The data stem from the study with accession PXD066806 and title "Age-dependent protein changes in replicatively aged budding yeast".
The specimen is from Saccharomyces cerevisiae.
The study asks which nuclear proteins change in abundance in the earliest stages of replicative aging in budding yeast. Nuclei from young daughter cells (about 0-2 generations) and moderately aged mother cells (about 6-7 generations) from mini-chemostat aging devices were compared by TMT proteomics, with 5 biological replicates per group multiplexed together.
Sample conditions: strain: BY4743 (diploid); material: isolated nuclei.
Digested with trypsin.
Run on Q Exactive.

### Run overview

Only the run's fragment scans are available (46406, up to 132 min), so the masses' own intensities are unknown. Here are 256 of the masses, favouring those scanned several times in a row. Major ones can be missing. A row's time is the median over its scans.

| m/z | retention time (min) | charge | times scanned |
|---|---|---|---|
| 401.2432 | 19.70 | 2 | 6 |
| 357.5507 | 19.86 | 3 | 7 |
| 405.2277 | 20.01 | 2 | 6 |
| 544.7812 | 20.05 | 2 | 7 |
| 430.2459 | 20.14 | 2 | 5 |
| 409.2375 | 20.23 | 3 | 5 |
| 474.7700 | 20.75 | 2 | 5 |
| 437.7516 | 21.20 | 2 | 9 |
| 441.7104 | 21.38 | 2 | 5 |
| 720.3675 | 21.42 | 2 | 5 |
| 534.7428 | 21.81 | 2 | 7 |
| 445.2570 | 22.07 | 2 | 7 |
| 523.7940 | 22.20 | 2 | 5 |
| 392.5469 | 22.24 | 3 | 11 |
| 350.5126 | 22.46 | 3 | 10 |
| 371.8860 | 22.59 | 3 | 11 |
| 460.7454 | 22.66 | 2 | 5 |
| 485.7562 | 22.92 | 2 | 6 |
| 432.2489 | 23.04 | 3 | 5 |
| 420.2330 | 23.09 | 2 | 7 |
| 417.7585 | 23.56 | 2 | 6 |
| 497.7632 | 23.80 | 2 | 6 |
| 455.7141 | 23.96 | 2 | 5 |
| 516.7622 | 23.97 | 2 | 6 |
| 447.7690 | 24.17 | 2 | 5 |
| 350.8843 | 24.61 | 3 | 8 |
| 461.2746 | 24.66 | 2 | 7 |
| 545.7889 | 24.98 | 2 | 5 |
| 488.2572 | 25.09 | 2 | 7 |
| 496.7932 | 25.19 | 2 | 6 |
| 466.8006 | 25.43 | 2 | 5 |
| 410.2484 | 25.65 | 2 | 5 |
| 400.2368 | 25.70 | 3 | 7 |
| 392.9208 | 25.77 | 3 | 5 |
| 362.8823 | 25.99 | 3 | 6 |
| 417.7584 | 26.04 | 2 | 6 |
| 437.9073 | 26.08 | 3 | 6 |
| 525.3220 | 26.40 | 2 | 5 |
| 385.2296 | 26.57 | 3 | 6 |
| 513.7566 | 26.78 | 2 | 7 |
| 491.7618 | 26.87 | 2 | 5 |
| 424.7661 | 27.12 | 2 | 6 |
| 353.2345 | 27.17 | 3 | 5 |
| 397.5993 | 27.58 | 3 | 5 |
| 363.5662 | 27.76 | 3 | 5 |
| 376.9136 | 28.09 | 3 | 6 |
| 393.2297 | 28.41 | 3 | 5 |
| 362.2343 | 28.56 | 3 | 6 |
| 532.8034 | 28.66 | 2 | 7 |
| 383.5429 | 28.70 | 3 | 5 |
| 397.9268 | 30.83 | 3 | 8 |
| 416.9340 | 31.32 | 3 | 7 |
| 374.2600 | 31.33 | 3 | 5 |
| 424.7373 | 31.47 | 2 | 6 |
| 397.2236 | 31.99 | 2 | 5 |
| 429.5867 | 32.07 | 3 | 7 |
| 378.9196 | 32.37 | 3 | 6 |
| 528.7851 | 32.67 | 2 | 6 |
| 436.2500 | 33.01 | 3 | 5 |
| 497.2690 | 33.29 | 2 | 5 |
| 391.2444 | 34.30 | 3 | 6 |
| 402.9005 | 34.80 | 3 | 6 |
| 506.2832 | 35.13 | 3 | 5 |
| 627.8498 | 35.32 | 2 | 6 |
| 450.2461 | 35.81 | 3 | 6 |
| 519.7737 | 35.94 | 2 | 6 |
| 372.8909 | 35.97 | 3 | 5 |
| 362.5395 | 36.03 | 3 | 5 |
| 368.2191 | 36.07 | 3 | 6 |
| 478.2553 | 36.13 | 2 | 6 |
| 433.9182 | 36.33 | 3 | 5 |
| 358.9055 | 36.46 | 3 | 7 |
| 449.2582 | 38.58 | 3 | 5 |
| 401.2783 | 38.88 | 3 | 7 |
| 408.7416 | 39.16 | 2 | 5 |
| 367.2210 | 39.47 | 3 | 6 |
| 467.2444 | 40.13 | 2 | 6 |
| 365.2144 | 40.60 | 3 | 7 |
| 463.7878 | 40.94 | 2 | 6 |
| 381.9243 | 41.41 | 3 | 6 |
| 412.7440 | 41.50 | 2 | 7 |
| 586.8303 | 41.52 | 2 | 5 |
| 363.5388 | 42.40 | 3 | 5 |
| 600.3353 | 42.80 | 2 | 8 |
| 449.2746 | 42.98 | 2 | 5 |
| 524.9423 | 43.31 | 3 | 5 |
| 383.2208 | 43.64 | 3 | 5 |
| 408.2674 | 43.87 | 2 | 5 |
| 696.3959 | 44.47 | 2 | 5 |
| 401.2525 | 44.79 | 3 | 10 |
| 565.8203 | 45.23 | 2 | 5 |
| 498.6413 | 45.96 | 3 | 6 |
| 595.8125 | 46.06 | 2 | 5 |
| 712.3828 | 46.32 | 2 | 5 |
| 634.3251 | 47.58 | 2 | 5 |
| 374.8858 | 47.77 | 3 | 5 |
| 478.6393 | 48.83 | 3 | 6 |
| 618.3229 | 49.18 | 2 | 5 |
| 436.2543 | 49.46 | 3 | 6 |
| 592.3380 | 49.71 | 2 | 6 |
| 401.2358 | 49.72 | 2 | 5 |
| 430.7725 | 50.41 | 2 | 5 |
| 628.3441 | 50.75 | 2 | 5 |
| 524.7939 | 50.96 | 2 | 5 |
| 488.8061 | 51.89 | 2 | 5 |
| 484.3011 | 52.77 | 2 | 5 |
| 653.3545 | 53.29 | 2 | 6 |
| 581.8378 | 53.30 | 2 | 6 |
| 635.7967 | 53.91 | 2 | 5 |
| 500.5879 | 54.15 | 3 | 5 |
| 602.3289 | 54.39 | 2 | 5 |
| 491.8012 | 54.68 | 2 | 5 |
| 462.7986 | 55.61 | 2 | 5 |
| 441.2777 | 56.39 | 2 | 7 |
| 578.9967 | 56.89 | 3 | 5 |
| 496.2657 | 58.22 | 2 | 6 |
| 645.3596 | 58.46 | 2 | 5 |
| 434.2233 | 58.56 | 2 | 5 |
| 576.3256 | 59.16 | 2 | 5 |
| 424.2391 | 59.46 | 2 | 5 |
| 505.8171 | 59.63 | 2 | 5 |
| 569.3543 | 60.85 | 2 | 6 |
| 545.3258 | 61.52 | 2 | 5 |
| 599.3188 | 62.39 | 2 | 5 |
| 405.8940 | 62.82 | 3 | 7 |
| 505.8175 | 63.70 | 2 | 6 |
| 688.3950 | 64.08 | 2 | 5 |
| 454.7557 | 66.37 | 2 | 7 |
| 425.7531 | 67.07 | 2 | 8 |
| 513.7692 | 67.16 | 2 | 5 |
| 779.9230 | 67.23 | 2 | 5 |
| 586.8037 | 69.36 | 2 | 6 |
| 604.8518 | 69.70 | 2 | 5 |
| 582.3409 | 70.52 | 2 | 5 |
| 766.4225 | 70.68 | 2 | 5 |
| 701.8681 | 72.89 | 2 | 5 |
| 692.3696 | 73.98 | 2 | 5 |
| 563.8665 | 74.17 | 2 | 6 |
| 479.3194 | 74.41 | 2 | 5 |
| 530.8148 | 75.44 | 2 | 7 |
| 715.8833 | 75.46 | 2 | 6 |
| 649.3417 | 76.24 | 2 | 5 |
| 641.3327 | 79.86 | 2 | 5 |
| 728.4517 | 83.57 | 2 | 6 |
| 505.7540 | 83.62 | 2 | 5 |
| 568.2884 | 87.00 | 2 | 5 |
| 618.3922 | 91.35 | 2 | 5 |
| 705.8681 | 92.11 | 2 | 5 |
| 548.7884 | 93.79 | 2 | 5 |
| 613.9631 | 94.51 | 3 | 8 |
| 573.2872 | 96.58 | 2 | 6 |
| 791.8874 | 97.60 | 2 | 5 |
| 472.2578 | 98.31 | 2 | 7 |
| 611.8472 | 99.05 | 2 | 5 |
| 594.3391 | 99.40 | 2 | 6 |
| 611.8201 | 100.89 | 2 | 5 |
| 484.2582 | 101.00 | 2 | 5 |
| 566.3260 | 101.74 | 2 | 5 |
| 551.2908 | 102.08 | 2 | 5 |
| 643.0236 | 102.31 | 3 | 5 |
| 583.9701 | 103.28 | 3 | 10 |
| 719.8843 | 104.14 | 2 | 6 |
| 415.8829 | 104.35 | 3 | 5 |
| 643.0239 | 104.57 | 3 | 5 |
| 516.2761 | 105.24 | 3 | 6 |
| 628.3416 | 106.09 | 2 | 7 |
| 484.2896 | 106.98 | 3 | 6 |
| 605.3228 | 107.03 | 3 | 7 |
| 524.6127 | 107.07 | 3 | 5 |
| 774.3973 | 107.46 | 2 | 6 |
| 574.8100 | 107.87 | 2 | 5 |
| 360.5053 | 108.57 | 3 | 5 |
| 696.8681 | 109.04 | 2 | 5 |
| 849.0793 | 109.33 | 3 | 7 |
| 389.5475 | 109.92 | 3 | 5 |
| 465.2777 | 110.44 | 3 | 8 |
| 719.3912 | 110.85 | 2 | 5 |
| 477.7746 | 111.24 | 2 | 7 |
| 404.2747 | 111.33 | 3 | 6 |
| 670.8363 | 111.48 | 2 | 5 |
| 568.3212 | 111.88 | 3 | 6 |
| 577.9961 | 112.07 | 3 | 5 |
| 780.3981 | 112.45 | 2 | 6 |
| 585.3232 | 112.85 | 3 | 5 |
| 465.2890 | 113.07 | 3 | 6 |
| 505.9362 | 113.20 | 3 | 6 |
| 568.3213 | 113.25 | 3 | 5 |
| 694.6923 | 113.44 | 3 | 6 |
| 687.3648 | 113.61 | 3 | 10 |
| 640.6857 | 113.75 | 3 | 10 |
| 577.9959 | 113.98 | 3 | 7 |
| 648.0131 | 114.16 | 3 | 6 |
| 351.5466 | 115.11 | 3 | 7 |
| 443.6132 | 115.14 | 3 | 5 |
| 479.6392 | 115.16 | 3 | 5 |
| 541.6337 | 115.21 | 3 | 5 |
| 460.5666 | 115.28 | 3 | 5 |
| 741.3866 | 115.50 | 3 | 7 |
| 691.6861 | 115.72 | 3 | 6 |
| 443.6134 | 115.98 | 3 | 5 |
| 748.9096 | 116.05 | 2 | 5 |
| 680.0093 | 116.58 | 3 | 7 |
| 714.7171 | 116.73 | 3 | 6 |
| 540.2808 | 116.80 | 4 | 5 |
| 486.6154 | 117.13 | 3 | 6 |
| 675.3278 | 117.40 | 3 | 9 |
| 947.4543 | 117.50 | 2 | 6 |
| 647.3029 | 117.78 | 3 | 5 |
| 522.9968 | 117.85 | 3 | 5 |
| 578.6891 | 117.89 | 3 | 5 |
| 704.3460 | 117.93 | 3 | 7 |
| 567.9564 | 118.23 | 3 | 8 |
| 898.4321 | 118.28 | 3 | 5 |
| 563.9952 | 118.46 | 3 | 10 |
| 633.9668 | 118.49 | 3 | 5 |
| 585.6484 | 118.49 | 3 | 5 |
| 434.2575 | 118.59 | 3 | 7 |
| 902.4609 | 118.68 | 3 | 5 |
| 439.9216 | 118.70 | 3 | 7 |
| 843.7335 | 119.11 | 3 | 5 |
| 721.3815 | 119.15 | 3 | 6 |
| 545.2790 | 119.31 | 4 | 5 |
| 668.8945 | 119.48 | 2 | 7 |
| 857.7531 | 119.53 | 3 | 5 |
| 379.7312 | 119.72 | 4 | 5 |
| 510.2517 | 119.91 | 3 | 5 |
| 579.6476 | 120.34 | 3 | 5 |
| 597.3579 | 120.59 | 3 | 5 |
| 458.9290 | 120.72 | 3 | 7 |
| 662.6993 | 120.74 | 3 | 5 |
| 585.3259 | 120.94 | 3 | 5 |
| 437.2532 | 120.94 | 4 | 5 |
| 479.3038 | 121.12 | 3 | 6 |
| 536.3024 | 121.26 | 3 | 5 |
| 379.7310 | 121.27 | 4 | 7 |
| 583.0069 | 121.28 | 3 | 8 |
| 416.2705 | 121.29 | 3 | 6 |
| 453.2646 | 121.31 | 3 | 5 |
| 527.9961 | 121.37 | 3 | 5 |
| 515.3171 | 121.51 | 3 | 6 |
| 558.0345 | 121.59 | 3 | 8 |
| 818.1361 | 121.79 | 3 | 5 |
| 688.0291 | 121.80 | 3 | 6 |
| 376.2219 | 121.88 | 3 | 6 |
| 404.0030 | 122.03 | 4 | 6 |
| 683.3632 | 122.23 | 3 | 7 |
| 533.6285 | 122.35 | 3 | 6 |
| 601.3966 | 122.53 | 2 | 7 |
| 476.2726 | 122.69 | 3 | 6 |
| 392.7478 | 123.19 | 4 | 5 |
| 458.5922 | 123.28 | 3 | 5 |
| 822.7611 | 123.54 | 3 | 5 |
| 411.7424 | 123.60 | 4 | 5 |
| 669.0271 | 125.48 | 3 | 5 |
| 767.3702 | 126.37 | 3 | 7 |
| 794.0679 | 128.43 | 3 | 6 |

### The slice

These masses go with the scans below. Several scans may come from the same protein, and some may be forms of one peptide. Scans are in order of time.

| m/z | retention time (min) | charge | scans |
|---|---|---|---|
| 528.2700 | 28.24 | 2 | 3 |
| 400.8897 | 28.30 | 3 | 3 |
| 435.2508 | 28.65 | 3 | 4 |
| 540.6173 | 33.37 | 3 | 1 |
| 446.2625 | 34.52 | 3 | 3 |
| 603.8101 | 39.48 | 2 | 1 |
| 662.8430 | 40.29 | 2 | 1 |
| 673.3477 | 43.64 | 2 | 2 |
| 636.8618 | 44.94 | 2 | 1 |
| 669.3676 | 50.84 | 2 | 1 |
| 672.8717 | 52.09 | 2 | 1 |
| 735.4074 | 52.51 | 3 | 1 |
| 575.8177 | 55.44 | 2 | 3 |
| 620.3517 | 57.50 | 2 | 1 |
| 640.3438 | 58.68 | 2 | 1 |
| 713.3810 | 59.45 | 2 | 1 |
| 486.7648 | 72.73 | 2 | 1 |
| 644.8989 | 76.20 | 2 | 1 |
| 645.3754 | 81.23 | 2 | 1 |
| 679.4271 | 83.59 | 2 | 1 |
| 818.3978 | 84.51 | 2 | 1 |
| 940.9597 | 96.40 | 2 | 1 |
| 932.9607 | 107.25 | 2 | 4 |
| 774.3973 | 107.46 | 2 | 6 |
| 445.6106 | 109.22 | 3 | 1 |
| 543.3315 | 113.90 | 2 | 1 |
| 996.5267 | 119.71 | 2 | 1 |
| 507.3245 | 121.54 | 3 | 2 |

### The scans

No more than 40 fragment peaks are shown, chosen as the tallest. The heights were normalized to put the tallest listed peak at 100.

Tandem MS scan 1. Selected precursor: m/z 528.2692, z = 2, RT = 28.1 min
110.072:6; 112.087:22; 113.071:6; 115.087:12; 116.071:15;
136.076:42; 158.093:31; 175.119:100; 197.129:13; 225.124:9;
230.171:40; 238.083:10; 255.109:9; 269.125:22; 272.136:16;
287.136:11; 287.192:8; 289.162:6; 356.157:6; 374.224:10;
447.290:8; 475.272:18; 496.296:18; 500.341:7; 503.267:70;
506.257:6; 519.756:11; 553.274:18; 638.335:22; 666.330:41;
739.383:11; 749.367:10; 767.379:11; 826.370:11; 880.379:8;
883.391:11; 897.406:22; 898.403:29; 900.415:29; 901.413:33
Putative peptide: [TMT6plex]-GSEYTNR
P(correct): 99%
Alternative assignments: none
Fragment ions: {"y1": 175.12, "y2": 289.16, "y4": 553.27, "b1": 287.19, "b2": 374.22, "b3": 503.27, "b4": 666.33, "b5": 767.38, "y1-NH3": 158.09, "y2-NH3": 272.14, "b5-H2O": 749.37, "a3": 475.27, "a4": 638.34, "a5": 739.38, "precursor-NH3²⁺": 519.76, "immonium R-NH3": 112.09, "immonium Y": 136.08, "intact tag": 230.17}

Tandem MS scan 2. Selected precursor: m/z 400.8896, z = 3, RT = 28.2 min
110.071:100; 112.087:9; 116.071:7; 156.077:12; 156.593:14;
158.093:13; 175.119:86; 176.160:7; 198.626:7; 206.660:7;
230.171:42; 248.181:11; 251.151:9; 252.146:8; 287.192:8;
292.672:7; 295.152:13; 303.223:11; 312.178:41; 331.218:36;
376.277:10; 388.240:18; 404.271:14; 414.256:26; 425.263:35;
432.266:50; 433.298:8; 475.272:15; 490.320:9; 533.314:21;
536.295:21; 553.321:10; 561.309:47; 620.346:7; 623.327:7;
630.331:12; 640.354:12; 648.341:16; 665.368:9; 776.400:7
Putative peptide: [TMT6plex]-TTESQLHR
P(correct): 99%
Alternative assignments: none
Fragment ions: {"y1": 175.12, "y2": 312.18, "y2²⁺": 156.59, "y3": 425.26, "y4": 553.32, "y5": 640.35, "b1": 331.22, "b2": 432.27, "b3": 561.31, "b4": 648.34, "b5": 776.40, "y1-NH3": 158.09, "y2-NH3": 295.15, "y4-NH3": 536.30, "y5-NH3": 623.33, "b2-H2O": 414.26, "b4-H2O": 630.33, "a1": 303.22, "a2": 404.27, "a3": 533.31, "a4": 620.35, "internal-LH": 251.15, "immonium H": 110.07, "immonium R-NH3": 112.09, "intact tag": 230.17}

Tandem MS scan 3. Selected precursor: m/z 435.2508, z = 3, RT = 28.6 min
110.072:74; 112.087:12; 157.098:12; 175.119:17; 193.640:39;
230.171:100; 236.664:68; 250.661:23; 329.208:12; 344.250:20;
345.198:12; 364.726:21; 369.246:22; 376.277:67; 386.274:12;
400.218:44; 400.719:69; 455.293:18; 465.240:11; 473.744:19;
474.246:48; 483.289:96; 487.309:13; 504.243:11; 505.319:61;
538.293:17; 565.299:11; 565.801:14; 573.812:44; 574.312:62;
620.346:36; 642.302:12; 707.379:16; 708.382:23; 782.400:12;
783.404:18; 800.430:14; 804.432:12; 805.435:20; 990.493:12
Putative peptide: [TMT6plex]-RNPSDEK[TMT6plex]
P(correct): 99%
Alternative assignments: none
Fragment ions: {"y1": 376.28, "y2": 505.32, "y3": 620.35, "y4": 707.38, "y5": 804.43, "b1": 386.27, "b1²⁺": 193.64, "b2²⁺": 250.66, "b5²⁺": 400.22, "y2-H2O": 487.31, "b2-NH3": 483.29, "b5-NH3": 782.40, "immonium R-NH3": 112.09, "intact tag": 230.17}

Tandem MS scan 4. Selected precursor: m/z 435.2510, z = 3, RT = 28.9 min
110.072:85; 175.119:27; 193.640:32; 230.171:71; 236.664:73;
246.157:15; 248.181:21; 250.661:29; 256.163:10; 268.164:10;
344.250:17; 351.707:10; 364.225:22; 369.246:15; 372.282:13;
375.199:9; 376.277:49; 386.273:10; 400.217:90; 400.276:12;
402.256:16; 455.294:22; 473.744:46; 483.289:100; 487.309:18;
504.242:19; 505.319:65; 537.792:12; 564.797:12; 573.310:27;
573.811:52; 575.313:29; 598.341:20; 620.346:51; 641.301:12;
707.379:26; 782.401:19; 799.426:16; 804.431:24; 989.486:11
The same precursor as scan 3 and at about the same time. Shared peaks include scan 3's b1²⁺, b2²⁺, b5²⁺, y1, y2, y3, y4 and y5.
Putative peptide: [TMT6plex]-RNPSDEK[TMT6plex]
P(correct): 99%
Alternative assignments: none
Fragment ions: {"y1": 376.28, "y2": 505.32, "y3": 620.35, "y4": 707.38, "y5": 804.43, "b1": 386.27, "b1²⁺": 193.64, "b2²⁺": 250.66, "b5": 799.43, "b5²⁺": 400.22, "y2-H2O": 487.31, "b2-NH3": 483.29, "b5-NH3": 782.40, "intact tag": 230.17}

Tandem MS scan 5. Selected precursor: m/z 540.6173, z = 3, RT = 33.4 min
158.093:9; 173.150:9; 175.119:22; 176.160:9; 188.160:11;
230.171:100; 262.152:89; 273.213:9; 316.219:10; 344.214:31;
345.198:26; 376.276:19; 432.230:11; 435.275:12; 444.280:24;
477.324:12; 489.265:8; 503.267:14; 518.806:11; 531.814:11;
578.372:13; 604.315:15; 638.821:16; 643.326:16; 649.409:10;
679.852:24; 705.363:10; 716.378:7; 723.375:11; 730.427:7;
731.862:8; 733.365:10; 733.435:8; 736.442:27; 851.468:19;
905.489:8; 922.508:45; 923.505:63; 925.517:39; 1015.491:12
Putative peptide: [TMT6plex]-NPSDEK[TMT6plex]NDSR
P(correct): 90%
Alternative assignments: none
Fragment ions: {"y1": 175.12, "y2": 262.15, "y6²⁺": 489.27, "y9²⁺": 638.82, "b1": 344.21, "b4": 643.33, "b8²⁺": 679.85, "b9²⁺": 723.38, "y1-NH3": 158.09, "a1": 316.22, "internal-DEK[TMT6plex]N": 716.38, "intact tag": 230.17}

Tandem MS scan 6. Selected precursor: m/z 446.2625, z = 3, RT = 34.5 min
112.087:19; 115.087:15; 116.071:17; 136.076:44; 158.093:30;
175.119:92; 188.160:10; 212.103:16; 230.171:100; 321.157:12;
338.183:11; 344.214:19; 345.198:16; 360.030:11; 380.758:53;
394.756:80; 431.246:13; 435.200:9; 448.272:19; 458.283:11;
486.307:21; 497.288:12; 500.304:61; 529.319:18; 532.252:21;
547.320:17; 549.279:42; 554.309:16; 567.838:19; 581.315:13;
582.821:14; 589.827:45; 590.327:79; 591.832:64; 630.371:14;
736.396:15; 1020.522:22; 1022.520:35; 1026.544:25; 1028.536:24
Putative peptide: [TMT6plex]-NSK[TMT6plex]PNYR
P(correct): 98%
Alternative assignments: none
Fragment ions: {"y1": 175.12, "y2": 338.18, "y4": 549.28, "y6²⁺": 497.29, "b1": 344.21, "b2": 431.25, "b3²⁺": 394.76, "b5²⁺": 500.30, "y1-NH3": 158.09, "y2-NH3": 321.16, "y3-NH3": 435.20, "y4-NH3": 532.25, "immonium R-NH3": 112.09, "immonium Y": 136.08, "intact tag": 230.17}

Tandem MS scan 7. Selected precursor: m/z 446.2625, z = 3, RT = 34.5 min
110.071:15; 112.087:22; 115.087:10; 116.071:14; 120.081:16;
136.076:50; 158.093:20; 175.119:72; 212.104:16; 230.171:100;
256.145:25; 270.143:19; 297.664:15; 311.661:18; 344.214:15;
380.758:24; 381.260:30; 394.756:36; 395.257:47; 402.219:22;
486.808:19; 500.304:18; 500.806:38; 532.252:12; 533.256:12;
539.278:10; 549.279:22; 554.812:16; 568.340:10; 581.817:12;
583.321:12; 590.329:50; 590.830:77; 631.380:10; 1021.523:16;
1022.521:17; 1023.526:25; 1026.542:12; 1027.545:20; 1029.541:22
The same precursor as scan 6 and at about the same time. Recurring here: that scan's b1, b3²⁺, b5²⁺, y1 and y4.
Putative peptide: [TMT6plex]-NSK[TMT6plex]PNYR
P(correct): 95%
Alternative assignments: none
Fragment ions: {"y1": 175.12, "y4": 549.28, "b1": 344.21, "b3²⁺": 394.76, "b5²⁺": 500.30, "y1-NH3": 158.09, "y4-NH3": 532.25, "immonium R-NH3": 112.09, "immonium Y": 136.08, "intact tag": 230.17}

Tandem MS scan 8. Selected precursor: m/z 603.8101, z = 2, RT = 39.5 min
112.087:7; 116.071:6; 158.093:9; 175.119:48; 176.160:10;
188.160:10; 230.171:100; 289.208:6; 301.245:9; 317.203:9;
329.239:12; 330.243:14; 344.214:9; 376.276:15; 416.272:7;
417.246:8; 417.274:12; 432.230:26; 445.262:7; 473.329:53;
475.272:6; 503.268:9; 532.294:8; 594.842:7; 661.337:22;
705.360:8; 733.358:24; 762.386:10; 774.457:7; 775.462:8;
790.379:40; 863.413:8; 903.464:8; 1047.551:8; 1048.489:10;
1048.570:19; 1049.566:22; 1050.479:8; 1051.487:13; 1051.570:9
Putative peptide: [TMT6plex]-NTSEELER
P(correct): 99%
Alternative assignments: none
Fragment ions: {"y1": 175.12, "y3": 417.25, "y7": 863.41, "b1": 344.21, "b2": 445.26, "b3": 532.29, "b4": 661.34, "b5": 790.38, "b6": 903.46, "y1-NH3": 158.09, "a5": 762.39, "immonium R-NH3": 112.09, "intact tag": 230.17}

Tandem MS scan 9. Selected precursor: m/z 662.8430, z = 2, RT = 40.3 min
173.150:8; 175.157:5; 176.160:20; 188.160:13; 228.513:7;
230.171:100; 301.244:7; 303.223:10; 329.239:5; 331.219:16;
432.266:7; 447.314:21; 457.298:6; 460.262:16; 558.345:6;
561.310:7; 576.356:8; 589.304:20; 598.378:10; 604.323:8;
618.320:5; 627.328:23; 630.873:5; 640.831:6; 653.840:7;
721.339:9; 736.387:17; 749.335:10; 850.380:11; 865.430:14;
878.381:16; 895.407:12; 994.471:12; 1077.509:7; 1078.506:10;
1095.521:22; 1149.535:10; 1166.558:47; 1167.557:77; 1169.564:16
Putative peptide: [TMT6plex]-TEEC[Carbamidomethyl]EK[TMT6plex]A
P(correct): 99%
Alternative assignments: none
Fragment ions: {"y2": 447.31, "y3": 576.36, "y4": 736.39, "y5": 865.43, "y6": 994.47, "b1": 331.22, "b2": 460.26, "b3": 589.30, "b4": 749.34, "b5": 878.38, "b6²⁺": 618.32, "y3-H2O": 558.35, "a1": 303.22, "a2": 432.27, "a3": 561.31, "a4": 721.34, "a5": 850.38, "precursor-H2O²⁺": 653.84, "intact tag": 230.17}

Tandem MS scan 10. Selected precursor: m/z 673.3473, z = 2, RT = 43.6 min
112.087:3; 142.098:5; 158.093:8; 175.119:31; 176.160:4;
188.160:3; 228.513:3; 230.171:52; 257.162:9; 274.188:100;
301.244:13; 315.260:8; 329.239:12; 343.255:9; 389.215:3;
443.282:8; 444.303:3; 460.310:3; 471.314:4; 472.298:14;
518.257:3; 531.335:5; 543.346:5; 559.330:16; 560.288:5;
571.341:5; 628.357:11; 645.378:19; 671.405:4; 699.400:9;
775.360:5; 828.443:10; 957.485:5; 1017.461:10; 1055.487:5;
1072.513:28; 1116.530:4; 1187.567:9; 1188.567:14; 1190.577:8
Putative peptide: [TMT6plex]-VNQGAEEDVR
P(correct): 99%
Alternative assignments: none
Fragment ions: {"y1": 175.12, "y2": 274.19, "y3": 389.22, "y4": 518.26, "y7": 775.36, "y9": 1017.46, "b1": 329.24, "b2": 443.28, "b3": 571.34, "b4": 628.36, "b5": 699.40, "b6": 828.44, "b7": 957.49, "b8": 1072.51, "y1-NH3": 158.09, "y2-NH3": 257.16, "b8-NH3": 1055.49, "a1": 301.24, "a3": 543.35, "a5": 671.41, "immonium R-NH3": 112.09, "intact tag": 230.17}

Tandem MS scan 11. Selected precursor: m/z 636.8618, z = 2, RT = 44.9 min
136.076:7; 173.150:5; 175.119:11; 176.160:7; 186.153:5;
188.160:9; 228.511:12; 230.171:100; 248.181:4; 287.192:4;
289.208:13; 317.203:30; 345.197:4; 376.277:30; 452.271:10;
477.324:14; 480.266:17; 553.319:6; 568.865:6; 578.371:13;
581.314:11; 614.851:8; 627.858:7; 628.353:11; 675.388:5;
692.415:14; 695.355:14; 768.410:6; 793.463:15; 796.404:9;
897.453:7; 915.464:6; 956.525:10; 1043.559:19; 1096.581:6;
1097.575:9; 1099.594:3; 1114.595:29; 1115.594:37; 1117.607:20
Putative peptide: [TMT6plex]-SYTNTTK[TMT6plex]
P(correct): 99%
Alternative assignments: none
Fragment ions: {"y1": 376.28, "y2": 477.32, "y3": 578.37, "y4": 692.42, "y5": 793.46, "y6": 956.53, "b1": 317.20, "b2": 480.27, "b3": 581.31, "b4": 695.36, "b5": 796.40, "b6": 897.45, "y4-NH3": 675.39, "a1": 289.21, "a2": 452.27, "a3": 553.32, "a5": 768.41, "precursor-H2O²⁺": 627.86, "precursor-NH3²⁺": 628.35, "immonium Y": 136.08, "intact tag": 230.17}

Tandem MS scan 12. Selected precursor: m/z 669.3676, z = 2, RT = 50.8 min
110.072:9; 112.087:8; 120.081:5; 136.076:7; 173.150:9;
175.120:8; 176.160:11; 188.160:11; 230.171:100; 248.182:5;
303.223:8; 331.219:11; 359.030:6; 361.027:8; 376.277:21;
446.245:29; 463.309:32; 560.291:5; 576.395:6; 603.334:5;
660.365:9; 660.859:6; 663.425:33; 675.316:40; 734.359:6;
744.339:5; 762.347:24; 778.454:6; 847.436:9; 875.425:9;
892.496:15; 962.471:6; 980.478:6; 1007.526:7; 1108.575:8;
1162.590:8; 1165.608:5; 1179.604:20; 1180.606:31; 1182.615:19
Putative peptide: [TMT6plex]-TDNDSISK[TMT6plex]
P(correct): 99%
Alternative assignments: none
Fragment ions: {"y1": 376.28, "y2": 463.31, "y3": 576.40, "y4": 663.43, "y5": 778.45, "y6": 892.50, "y7": 1007.53, "b1": 331.22, "b2": 446.25, "b3": 560.29, "b4": 675.32, "b5": 762.35, "b6": 875.43, "b7": 962.47, "b5-H2O": 744.34, "a1": 303.22, "a5": 734.36, "a6": 847.44, "precursor-H2O²⁺": 660.37, "precursor-NH3²⁺": 660.86, "intact tag": 230.17}

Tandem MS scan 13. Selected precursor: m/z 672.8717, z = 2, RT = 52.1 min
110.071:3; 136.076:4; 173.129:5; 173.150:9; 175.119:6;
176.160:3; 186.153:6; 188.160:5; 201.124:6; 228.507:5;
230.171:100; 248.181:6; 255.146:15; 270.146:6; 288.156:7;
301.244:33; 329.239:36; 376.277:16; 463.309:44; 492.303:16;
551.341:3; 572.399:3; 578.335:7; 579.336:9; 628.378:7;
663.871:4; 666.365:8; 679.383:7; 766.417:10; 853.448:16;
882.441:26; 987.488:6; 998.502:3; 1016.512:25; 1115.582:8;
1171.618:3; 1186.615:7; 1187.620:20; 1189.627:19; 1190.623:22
Putative peptide: [TMT6plex]-VYSSTDSK[TMT6plex]
P(correct): 99%
Alternative assignments: none
Fragment ions: {"y1": 376.28, "y2": 463.31, "y3": 578.34, "y4": 679.38, "y5": 766.42, "y6": 853.45, "y7": 1016.51, "b1": 329.24, "b2": 492.30, "b3": 579.34, "b4": 666.37, "b6": 882.44, "y7-H2O": 998.50, "a1": 301.24, "a3": 551.34, "precursor-H2O²⁺": 663.87, "immonium Y": 136.08, "intact tag": 230.17}

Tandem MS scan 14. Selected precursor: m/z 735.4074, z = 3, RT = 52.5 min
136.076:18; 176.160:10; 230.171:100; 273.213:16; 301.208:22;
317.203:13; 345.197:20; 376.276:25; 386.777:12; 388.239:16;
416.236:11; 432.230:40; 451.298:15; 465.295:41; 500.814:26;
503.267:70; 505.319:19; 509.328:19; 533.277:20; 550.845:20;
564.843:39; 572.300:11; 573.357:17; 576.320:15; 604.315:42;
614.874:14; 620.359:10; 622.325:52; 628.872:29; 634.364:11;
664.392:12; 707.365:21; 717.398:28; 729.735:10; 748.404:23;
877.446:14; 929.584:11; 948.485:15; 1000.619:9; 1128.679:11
Putative peptide: [TMT6plex]-K[TMT6plex]GGVEAQQAENEEK[TMT6plex]
P(correct): 99%
Alternative assignments: none
Fragment ions: {"y1": 376.28, "y2": 505.32, "y3": 634.36, "y4": 748.40, "y5": 877.45, "y6": 948.49, "b5": 929.58, "b5²⁺": 465.30, "b6": 1000.62, "b6²⁺": 500.81, "b7": 1128.68, "b7²⁺": 564.84, "b8²⁺": 628.87, "b9²⁺": 664.39, "b8-NH3²⁺": 620.36, "precursor-NH3³⁺": 729.74, "intact tag": 230.17}

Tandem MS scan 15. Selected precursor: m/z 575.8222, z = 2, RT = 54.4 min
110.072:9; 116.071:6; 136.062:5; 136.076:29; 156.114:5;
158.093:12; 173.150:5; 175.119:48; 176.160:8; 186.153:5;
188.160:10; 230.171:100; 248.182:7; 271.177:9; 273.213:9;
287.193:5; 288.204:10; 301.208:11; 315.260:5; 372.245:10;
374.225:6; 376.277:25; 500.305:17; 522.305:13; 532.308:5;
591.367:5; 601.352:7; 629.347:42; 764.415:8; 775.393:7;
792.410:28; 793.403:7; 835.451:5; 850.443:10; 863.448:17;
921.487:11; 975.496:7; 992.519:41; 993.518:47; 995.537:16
Putative peptide: [TMT6plex]-AAQEYALR
P(correct): 99%
Alternative assignments: none
Fragment ions: {"y1": 175.12, "y2": 288.20, "y4": 522.31, "y7": 850.44, "b1": 301.21, "b2": 372.25, "b3": 500.31, "b4": 629.35, "b5": 792.41, "b6": 863.45, "y1-NH3": 158.09, "y2-NH3": 271.18, "a1": 273.21, "a4": 601.35, "a5": 764.42, "a6": 835.45, "immonium Y": 136.08, "intact tag": 230.17}

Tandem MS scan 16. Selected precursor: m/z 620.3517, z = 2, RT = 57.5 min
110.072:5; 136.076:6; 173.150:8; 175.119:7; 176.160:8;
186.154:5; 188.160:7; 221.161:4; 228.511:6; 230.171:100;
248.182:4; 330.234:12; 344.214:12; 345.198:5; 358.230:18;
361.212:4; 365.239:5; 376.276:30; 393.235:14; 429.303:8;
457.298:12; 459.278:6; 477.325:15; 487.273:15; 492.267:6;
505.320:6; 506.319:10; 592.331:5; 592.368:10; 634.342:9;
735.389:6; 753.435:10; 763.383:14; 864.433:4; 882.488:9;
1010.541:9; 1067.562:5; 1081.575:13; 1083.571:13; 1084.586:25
Putative peptide: [TMT6plex]-ADAFETK[TMT6plex]
P(correct): 90%
Alternative assignments: none
Fragment ions: {"y1": 376.28, "y2": 477.33, "y4": 753.44, "b3": 487.27, "b4": 634.34, "b5": 763.38, "b6": 864.43, "a3": 459.28, "a5": 735.39, "intact tag": 230.17}

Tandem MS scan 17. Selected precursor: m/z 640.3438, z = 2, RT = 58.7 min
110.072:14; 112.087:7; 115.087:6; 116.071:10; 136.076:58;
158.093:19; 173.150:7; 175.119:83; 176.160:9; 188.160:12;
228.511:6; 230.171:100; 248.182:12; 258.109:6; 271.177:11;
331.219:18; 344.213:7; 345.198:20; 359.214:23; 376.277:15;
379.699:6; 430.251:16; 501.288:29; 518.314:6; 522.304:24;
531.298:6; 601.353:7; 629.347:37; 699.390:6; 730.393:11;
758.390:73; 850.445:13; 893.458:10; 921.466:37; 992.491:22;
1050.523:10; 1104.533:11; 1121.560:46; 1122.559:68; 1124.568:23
Compared with scan 15, this peptide measures about 129.04 Da heavier. Shared peaks include that scan's y1, y4 and y7. Shifted by that mass: that scan's b1 to 430.25 (b2 here), b2 to 501.29 (b3 here), b3 to 629.35 (b4 here), b4 to 758.39 (b5 here), b6 to 992.49 (b7 here).
Putative peptide: [TMT6plex]-EAAQEYALR
P(correct): 99%
Alternative assignments: none
Fragment ions: {"y1": 175.12, "y4": 522.30, "y7": 850.45, "b1": 359.21, "b2": 430.25, "b3": 501.29, "b4": 629.35, "b5": 758.39, "b7": 992.49, "y1-NH3": 158.09, "y2-NH3": 271.18, "a1": 331.22, "a4": 601.35, "a5": 730.39, "internal-QE": 258.11, "immonium R-NH3": 112.09, "immonium Y": 136.08, "intact tag": 230.17}

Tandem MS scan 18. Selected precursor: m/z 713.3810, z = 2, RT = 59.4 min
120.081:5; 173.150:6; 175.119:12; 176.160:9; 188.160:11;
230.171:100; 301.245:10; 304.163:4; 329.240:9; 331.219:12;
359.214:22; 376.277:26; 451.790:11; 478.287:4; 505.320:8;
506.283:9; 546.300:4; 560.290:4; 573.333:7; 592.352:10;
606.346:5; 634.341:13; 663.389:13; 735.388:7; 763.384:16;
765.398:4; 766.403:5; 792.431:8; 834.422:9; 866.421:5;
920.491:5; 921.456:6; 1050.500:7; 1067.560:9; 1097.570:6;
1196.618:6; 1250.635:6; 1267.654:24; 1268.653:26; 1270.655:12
Putative peptide: [TMT6plex]-EFQEASEK[TMT6plex]
P(correct): 99%
Alternative assignments: none
Fragment ions: {"y1": 376.28, "y2": 505.32, "y3": 592.35, "y4": 663.39, "y5": 792.43, "y6": 920.49, "y7": 1067.56, "b1": 359.21, "b2": 506.28, "b3": 634.34, "b4": 763.38, "b5": 834.42, "b6": 921.46, "b7": 1050.50, "a1": 331.22, "a2": 478.29, "a3": 606.35, "a4": 735.39, "immonium F": 120.08, "intact tag": 230.17}

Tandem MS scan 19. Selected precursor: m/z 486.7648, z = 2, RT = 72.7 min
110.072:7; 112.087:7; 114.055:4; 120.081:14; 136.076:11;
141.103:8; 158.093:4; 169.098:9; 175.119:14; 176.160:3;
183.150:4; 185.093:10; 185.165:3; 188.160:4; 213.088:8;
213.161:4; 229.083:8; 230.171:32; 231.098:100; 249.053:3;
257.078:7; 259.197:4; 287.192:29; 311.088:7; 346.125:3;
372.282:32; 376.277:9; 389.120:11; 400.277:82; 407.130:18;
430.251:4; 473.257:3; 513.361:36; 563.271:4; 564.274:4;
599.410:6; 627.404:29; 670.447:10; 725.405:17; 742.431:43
Putative peptide: [TMT6plex]-GLINDPD
P(correct): 95%
Alternative assignments: none
Fragment ions: {"y2": 231.10, "y3": 346.13, "b1": 287.19, "b2": 400.28, "b3": 513.36, "b4": 627.40, "b5": 742.43, "y2-H2O": 213.09, "b5-NH3": 725.41, "a1": 259.20, "a2": 372.28, "a4": 599.41, "intact tag": 230.17}

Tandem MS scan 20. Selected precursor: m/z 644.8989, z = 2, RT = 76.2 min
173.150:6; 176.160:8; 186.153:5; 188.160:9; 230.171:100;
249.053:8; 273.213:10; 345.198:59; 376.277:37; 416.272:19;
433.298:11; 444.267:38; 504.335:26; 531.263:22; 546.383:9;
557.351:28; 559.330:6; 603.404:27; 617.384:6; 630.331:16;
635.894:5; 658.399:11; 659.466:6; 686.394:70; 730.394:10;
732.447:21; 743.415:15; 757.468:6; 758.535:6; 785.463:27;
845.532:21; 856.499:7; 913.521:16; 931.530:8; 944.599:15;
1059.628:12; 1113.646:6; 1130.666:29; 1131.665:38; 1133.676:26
Putative peptide: [TMT6plex]-DVLEVQK[TMT6plex]
P(correct): 95%
Alternative assignments: none
Fragment ions: {"y1": 376.28, "y2": 504.34, "y3": 603.40, "y4": 732.45, "y5": 845.53, "y6": 944.60, "b1": 345.20, "b2": 444.27, "b3": 557.35, "b4": 686.39, "b5": 785.46, "b6": 913.52, "a2": 416.27, "a4": 658.40, "a5": 757.47, "precursor-H2O²⁺": 635.89, "intact tag": 230.17}

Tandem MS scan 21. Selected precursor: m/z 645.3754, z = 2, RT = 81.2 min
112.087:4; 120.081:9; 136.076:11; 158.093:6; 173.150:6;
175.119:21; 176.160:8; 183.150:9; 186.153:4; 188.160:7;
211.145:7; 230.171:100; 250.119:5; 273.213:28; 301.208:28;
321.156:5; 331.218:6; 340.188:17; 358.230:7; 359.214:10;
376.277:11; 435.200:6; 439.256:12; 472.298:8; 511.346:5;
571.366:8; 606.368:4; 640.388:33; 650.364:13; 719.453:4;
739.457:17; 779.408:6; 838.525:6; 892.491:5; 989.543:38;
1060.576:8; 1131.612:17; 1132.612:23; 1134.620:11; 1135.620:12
Putative peptide: [TMT6plex]-APLEVVNYR
P(correct): 99%
Alternative assignments: none
Fragment ions: {"y1": 175.12, "y5": 650.36, "y6": 779.41, "y7": 892.49, "y8": 989.54, "b1": 301.21, "b3": 511.35, "b4": 640.39, "b5": 739.46, "b6": 838.53, "y1-NH3": 158.09, "y2-NH3": 321.16, "y3-NH3": 435.20, "a1": 273.21, "internal-PL-CO": 183.15, "internal-PL": 211.15, "internal-PLE": 340.19, "internal-PLEV": 439.26, "immonium R-NH3": 112.09, "immonium Y": 136.08, "intact tag": 230.17}

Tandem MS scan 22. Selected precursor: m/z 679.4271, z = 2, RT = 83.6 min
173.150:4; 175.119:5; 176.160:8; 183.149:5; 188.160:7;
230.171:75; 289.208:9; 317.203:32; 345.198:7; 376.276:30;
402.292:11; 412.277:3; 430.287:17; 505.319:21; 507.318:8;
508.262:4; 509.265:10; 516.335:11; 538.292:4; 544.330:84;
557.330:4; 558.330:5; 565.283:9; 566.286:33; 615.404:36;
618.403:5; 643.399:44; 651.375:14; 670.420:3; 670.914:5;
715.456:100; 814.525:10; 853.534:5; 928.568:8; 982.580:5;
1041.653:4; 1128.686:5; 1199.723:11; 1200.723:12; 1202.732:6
Putative peptide: [TMT6plex]-SINVPIEK[TMT6plex]
P(correct): 99%
Alternative assignments: none
Fragment ions: {"y1": 376.28, "y2": 505.32, "y3": 618.40, "y4": 715.46, "y5": 814.53, "y6": 928.57, "y7": 1041.65, "b1": 317.20, "b2": 430.29, "b3": 544.33, "b4": 643.40, "b6": 853.53, "b7": 982.58, "b2-H2O": 412.28, "a1": 289.21, "a2": 402.29, "a3": 516.34, "a4": 615.40, "precursor-H2O²⁺": 670.42, "precursor-NH3²⁺": 670.91, "intact tag": 230.17}

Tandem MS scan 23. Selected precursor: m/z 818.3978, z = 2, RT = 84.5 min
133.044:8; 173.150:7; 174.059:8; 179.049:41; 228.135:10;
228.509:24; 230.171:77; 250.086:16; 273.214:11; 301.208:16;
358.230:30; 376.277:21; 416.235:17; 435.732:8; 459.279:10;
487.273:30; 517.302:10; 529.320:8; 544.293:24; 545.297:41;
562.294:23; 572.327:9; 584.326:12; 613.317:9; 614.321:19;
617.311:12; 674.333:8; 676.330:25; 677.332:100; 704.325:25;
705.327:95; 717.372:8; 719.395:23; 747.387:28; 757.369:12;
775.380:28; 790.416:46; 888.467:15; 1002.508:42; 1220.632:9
Putative peptide: [TMT6plex]-NGTDGTLNVAVDAC[Carbamidomethyl]
P(correct): 99%
Alternative assignments: none
Fragment ions: {"y1": 179.05, "y2": 250.09, "b4": 617.31, "b5": 674.33, "b6": 775.38, "b7": 888.47, "b8": 1002.51, "b6-H2O": 757.37, "a6": 747.39, "immonium C(cam)": 133.04, "intact tag": 230.17}

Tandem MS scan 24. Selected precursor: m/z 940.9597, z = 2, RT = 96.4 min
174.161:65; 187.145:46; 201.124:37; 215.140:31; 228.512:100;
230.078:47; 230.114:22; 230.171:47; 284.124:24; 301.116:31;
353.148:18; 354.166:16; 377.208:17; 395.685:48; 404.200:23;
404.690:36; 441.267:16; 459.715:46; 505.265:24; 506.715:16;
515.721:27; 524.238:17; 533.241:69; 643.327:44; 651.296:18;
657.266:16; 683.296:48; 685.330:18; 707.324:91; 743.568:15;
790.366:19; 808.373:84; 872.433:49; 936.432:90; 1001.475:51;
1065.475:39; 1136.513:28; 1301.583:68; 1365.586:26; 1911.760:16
Putative peptide: [TMT6plex]-M[Oxidation]QSDTQEANDIVTLA
P(correct): 99%
Alternative assignments: none
Fragment ions: {"b1": 377.21, "b2": 505.27, "b4": 707.32, "b5": 808.37, "b6": 936.43, "b7": 1065.48, "b8": 1136.51, "b10": 1365.59, "b2-CH4SO": 441.27, "b4-CH4SO": 643.33, "b5-H2O": 790.37, "b6-CH4SO": 872.43, "b7-CH4SO": 1001.48, "b10-CH4SO": 1301.58, "internal-AND": 301.12, "intact tag": 230.17}

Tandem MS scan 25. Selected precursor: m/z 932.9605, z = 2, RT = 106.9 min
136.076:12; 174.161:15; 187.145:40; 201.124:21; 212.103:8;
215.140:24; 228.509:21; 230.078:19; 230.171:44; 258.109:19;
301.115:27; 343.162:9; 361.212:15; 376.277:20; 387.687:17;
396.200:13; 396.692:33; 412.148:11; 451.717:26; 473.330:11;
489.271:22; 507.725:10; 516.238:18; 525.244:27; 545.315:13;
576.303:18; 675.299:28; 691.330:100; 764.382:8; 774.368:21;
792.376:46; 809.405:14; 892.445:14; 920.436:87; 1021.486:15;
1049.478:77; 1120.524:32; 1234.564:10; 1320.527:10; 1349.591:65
Relative to scan 24, this peptide measures about 16.00 Da lighter. Shifted by that mass: scan 24's b1 to 361.21, b2 to 489.27, b4 to 691.33, b5 to 792.38, b6 to 920.44.
Putative peptide: [TMT6plex]-MQSDTQEANDIVTLA
P(correct): 99%
Alternative assignments: none
Fragment ions: {"b1": 361.21, "b2": 489.27, "b3": 576.30, "b4": 691.33, "b5": 792.38, "b6": 920.44, "b7": 1049.48, "b8": 1120.52, "b9": 1234.56, "b10": 1349.59, "b5-H2O": 774.37, "a5": 764.38, "a6": 892.45, "a7": 1021.49, "internal-TL-CO": 187.15, "internal-VT": 201.12, "internal-TL": 215.14, "internal-ND": 230.08, "internal-QE": 258.11, "internal-AND": 301.12, "internal-NDI": 343.16, "intact tag": 230.17}

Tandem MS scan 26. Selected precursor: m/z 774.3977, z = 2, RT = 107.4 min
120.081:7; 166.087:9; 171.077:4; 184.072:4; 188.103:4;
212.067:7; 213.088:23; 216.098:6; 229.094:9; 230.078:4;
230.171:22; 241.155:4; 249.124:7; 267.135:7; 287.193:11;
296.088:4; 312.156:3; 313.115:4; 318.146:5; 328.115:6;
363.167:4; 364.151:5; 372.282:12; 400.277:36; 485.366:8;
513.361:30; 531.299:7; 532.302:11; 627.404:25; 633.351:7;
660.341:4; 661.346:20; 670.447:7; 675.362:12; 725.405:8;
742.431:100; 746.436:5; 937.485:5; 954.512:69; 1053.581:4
Relative to scan 19, the neutral mass is about 575.27 Da heavier. Shared peaks include scan 19's b1, b2, b3, b4 and b5.
Putative peptide: [TMT6plex]-GLINDPDVNNTF
P(correct): 99%
Alternative assignments: none
Fragment ions: {"y1": 166.09, "y2": 267.14, "b1": 287.19, "b2": 400.28, "b3": 513.36, "b4": 627.40, "b5": 742.43, "b7": 954.51, "b8": 1053.58, "y2-H2O": 249.12, "y3-H2O": 363.17, "y3-NH3": 364.15, "b5-NH3": 725.41, "b7-NH3": 937.49, "a2": 372.28, "a3": 485.37, "internal-NT-CO": 188.10, "internal-DP": 213.09, "internal-NT": 216.10, "internal-NN": 229.09, "internal-ND": 230.08, "internal-PDV": 312.16, "internal-DPD": 328.12, "immonium F": 120.08, "intact tag": 230.17}

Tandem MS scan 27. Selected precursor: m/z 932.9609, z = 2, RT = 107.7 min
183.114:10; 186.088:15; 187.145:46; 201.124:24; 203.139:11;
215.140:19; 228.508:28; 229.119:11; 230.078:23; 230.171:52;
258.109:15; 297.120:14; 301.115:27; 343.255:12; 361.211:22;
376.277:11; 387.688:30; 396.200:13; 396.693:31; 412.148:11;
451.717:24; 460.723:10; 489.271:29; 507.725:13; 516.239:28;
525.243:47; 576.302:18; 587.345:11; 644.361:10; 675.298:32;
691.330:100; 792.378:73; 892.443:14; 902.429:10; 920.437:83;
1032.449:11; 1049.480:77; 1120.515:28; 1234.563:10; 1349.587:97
Same precursor as scan 25. Recurring here: that scan's b3, b4, b5, b6, b7, b8, b9 and b10.
Putative peptide: [TMT6plex]-MQSDTQEANDIVTLA
P(correct): 99%
Alternative assignments: none
Fragment ions: {"y2": 203.14, "b1": 361.21, "b2": 489.27, "b3": 576.30, "b4": 691.33, "b5": 792.38, "b6": 920.44, "b7": 1049.48, "b8": 1120.52, "b9": 1234.56, "b10": 1349.59, "b6-H2O": 902.43, "b7-NH3": 1032.45, "a6": 892.44, "internal-VT-H2O": 183.11, "internal-AN": 186.09, "internal-TL-CO": 187.15, "internal-VT": 201.12, "internal-TL": 215.14, "internal-DI": 229.12, "internal-ND": 230.08, "internal-QE": 258.11, "internal-AND": 301.12, "intact tag": 230.17}

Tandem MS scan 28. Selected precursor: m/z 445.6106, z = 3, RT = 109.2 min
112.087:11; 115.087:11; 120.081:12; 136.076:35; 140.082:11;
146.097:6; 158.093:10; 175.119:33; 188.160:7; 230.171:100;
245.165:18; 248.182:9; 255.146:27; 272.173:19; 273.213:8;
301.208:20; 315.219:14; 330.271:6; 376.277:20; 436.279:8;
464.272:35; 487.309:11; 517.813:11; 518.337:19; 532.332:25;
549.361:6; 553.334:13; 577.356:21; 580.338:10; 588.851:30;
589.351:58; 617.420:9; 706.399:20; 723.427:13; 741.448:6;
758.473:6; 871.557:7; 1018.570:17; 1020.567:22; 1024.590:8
Putative peptide: [TMT6plex]-AYLEK[TMT6plex]PR
P(correct): 99%
Alternative assignments: none
Fragment ions: {"y1": 175.12, "y2": 272.17, "y3²⁺": 315.22, "y4": 758.47, "y5": 871.56, "y5²⁺": 436.28, "y6²⁺": 517.81, "b1": 301.21, "b2": 464.27, "b3": 577.36, "b4": 706.40, "b5²⁺": 532.33, "y1-NH3": 158.09, "y2-NH3": 255.15, "y4-NH3": 741.45, "a1": 273.21, "a3": 549.36, "internal-EK[TMT6plex]": 487.31, "immonium R-NH3": 112.09, "immonium Y": 136.08, "intact tag": 230.17}

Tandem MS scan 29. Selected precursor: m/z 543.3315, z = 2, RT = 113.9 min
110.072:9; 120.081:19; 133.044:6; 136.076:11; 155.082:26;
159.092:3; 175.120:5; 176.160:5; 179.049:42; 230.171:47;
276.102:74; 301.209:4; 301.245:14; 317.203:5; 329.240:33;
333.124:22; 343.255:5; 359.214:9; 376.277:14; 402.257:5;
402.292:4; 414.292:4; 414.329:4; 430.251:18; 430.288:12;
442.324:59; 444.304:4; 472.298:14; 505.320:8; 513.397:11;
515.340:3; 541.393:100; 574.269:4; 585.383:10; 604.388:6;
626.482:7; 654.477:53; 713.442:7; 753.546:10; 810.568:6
Putative peptide: [TMT6plex]-VLVIVGPC[Carbamidomethyl]
P(correct): 99%
Alternative assignments: none
Fragment ions: {"y1": 179.05, "y2": 276.10, "y3": 333.12, "b1": 329.24, "b2": 442.32, "b3": 541.39, "b4": 654.48, "b5": 753.55, "b6": 810.57, "a1": 301.25, "a2": 414.33, "a3": 513.40, "a4": 626.48, "internal-GP": 155.08, "immonium C(cam)": 133.04, "intact tag": 230.17}

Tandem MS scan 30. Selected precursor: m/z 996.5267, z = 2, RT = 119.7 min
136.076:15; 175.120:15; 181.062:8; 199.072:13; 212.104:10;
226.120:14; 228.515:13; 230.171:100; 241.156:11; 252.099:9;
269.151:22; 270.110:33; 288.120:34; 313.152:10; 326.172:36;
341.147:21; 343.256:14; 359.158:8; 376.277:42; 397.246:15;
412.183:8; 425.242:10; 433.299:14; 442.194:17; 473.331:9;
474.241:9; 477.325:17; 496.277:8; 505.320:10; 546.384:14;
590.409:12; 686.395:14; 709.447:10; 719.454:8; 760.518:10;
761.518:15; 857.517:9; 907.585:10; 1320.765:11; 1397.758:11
Putative peptide: [Acetyl]-SSAATVDPNEAFGLITK[TMT6plex]
P(correct): 90%
Alternative assignments: none
Fragment ions: {"y1": 376.28, "y2": 477.33, "y3": 590.41, "y5": 760.52, "y6": 907.59, "b3": 288.12, "b4": 359.16, "b2-H2O": 199.07, "b3-H2O": 270.11, "b4-H2O": 341.15, "b5-H2O": 442.19, "internal-PNEA": 412.18, "intact tag": 230.17}

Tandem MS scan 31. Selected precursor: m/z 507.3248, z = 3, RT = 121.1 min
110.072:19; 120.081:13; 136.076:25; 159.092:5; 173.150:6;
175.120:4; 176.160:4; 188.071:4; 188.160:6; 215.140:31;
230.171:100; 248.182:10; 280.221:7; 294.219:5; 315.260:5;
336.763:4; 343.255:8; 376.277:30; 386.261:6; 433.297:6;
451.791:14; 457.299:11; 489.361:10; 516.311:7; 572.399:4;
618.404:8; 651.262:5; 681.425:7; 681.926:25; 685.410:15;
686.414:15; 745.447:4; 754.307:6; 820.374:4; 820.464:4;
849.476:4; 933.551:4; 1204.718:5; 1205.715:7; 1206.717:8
Putative peptide: [TMT6plex]-K[TMT6plex]LSDELK[TMT6plex]
P(correct): 99%
Alternative assignments: none
Fragment ions: {"y1": 376.28, "y2": 489.36, "y3": 618.40, "y5": 820.46, "y6": 933.55, "b1²⁺": 294.22, "b4²⁺": 451.79, "b5²⁺": 516.31, "intact tag": 230.17}

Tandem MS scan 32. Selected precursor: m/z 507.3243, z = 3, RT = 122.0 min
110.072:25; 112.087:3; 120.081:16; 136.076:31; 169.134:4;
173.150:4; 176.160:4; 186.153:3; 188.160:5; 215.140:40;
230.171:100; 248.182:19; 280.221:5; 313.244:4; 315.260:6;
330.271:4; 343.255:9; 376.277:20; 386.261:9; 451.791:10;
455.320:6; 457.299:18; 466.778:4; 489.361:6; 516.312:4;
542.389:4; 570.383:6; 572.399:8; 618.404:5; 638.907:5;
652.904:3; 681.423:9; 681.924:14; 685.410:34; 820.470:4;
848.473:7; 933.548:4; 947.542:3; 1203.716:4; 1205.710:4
Same precursor as scan 31. Shared peaks include that scan's b4²⁺, b5²⁺, y1, y2, y3, y5 and y6.
Putative peptide: [TMT6plex]-K[TMT6plex]LSDELK[TMT6plex]
P(correct): 90%
Alternative assignments: none
Fragment ions: {"y1": 376.28, "y2": 489.36, "y3": 618.40, "y5": 820.47, "y6": 933.55, "b4²⁺": 451.79, "b5²⁺": 516.31, "intact tag": 230.17}

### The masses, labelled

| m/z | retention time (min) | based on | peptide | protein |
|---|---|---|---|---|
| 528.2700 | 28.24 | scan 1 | [TMT6plex]-GSEYTNR | TY1B-JR2 (or a close relative) |
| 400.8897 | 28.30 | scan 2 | [TMT6plex]-TTESQLHR | ARO4 (or a close relative) |
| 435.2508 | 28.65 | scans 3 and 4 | [TMT6plex]-RNPSDEK[TMT6plex] | TY1B-JR2 (or a close relative) |
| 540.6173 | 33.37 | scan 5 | [TMT6plex]-NPSDEK[TMT6plex]NDSR | TY1B-JR2 (or a close relative) |
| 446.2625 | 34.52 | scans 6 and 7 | [TMT6plex]-NSK[TMT6plex]PNYR | TY1B-JR2 (or a close relative) |
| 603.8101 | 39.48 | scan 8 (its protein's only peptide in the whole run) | [TMT6plex]-NTSEELER | ERG29 (rests on one peptide) |
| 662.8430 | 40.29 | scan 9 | [TMT6plex]-TEEC[Carbamidomethyl]EK[TMT6plex]A | TY1B-JR2 (or a close relative) |
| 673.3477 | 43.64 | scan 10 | [TMT6plex]-VNQGAEEDVR | ARO4 |
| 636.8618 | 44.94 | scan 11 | [TMT6plex]-SYTNTTK[TMT6plex] | TY1B-JR2 (or a close relative) |
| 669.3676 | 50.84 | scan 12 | [TMT6plex]-TDNDSISK[TMT6plex] | TY1B-JR2 (or a close relative) |
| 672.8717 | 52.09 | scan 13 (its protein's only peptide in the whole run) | [TMT6plex]-VYSSTDSK[TMT6plex] | ARC18 (rests on one peptide) |
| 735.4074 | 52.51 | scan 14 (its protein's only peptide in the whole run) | [TMT6plex]-K[TMT6plex]GGVEAQQAENEEK[TMT6plex] | SER1 (rests on one peptide) |
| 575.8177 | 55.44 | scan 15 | [TMT6plex]-AAQEYALR | ARO4 |
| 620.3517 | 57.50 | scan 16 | [TMT6plex]-ADAFETK[TMT6plex] | TY1B-JR2 (or a close relative) |
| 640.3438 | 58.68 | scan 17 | [TMT6plex]-EAAQEYALR | ARO4 |
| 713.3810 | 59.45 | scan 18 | [TMT6plex]-EFQEASEK[TMT6plex] | TYS1 |
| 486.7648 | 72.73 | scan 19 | [TMT6plex]-GLINDPD | ARO4 (or a close relative) |
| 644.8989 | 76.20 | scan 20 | [TMT6plex]-DVLEVQK[TMT6plex] | TYS1 |
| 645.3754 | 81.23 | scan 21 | [TMT6plex]-APLEVVNYR | TYS1 |
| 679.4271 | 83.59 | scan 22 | [TMT6plex]-SINVPIEK[TMT6plex] | TYS1 |
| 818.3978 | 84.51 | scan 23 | [TMT6plex]-NGTDGTLNVAVDAC[Carbamidomethyl] | ARO4 |
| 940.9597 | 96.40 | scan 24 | [TMT6plex]-M[Oxidation]QSDTQEANDIVTLA | TY1B-JR2 (or a close relative) |
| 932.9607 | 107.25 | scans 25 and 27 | [TMT6plex]-MQSDTQEANDIVTLA | TY1B-JR2 (or a close relative) |
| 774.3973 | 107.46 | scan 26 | [TMT6plex]-GLINDPDVNNTF | ARO4 |
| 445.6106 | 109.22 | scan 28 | [TMT6plex]-AYLEK[TMT6plex]PR | ARO4 (or a close relative) |
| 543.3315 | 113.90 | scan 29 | [TMT6plex]-VLVIVGPC[Carbamidomethyl] | ARO4 |
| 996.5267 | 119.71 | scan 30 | [Acetyl]-SSAATVDPNEAFGLITK[TMT6plex] | TYS1 |
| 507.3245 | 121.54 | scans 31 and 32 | [TMT6plex]-K[TMT6plex]LSDELK[TMT6plex] | ARO4 |

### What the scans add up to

- Scans 1, 3, 4, 5, 6, 7, 9, 11, 12, 16, 24, 25 and 27: 9 peptides of Transposon Ty1-JR2 Gag-Pol polyprotein (TY1B-JR2, P47100). These scans cover residues 40-46, 259-273, 283-289, 355-379, 412-419 and 738-744 of its 1755 residues. Each could also come from a close relative.
- Scans 2, 10, 15, 17, 19, 23, 26, 28, 29, 31 and 32: 10 peptides of Phospho-2-dehydro-3-deoxyheptonate aldolase, tyrosine-inhibited (ARO4, P32449). These scans cover residues 15-24, 69-76, 82-90, 93-99, 108-114, 121-132, 181-188 and 202-215 of its 370 residues. 3 of the peptides could also come from a close relative.
- Scans 18, 20, 21, 22 and 30: 5 peptides of Tyrosine--tRNA ligase, cytoplasmic (TYS1, P36421). These scans cover residues 2-18, 31-37, 89-97, 111-118 and 346-353 of its 394 residues.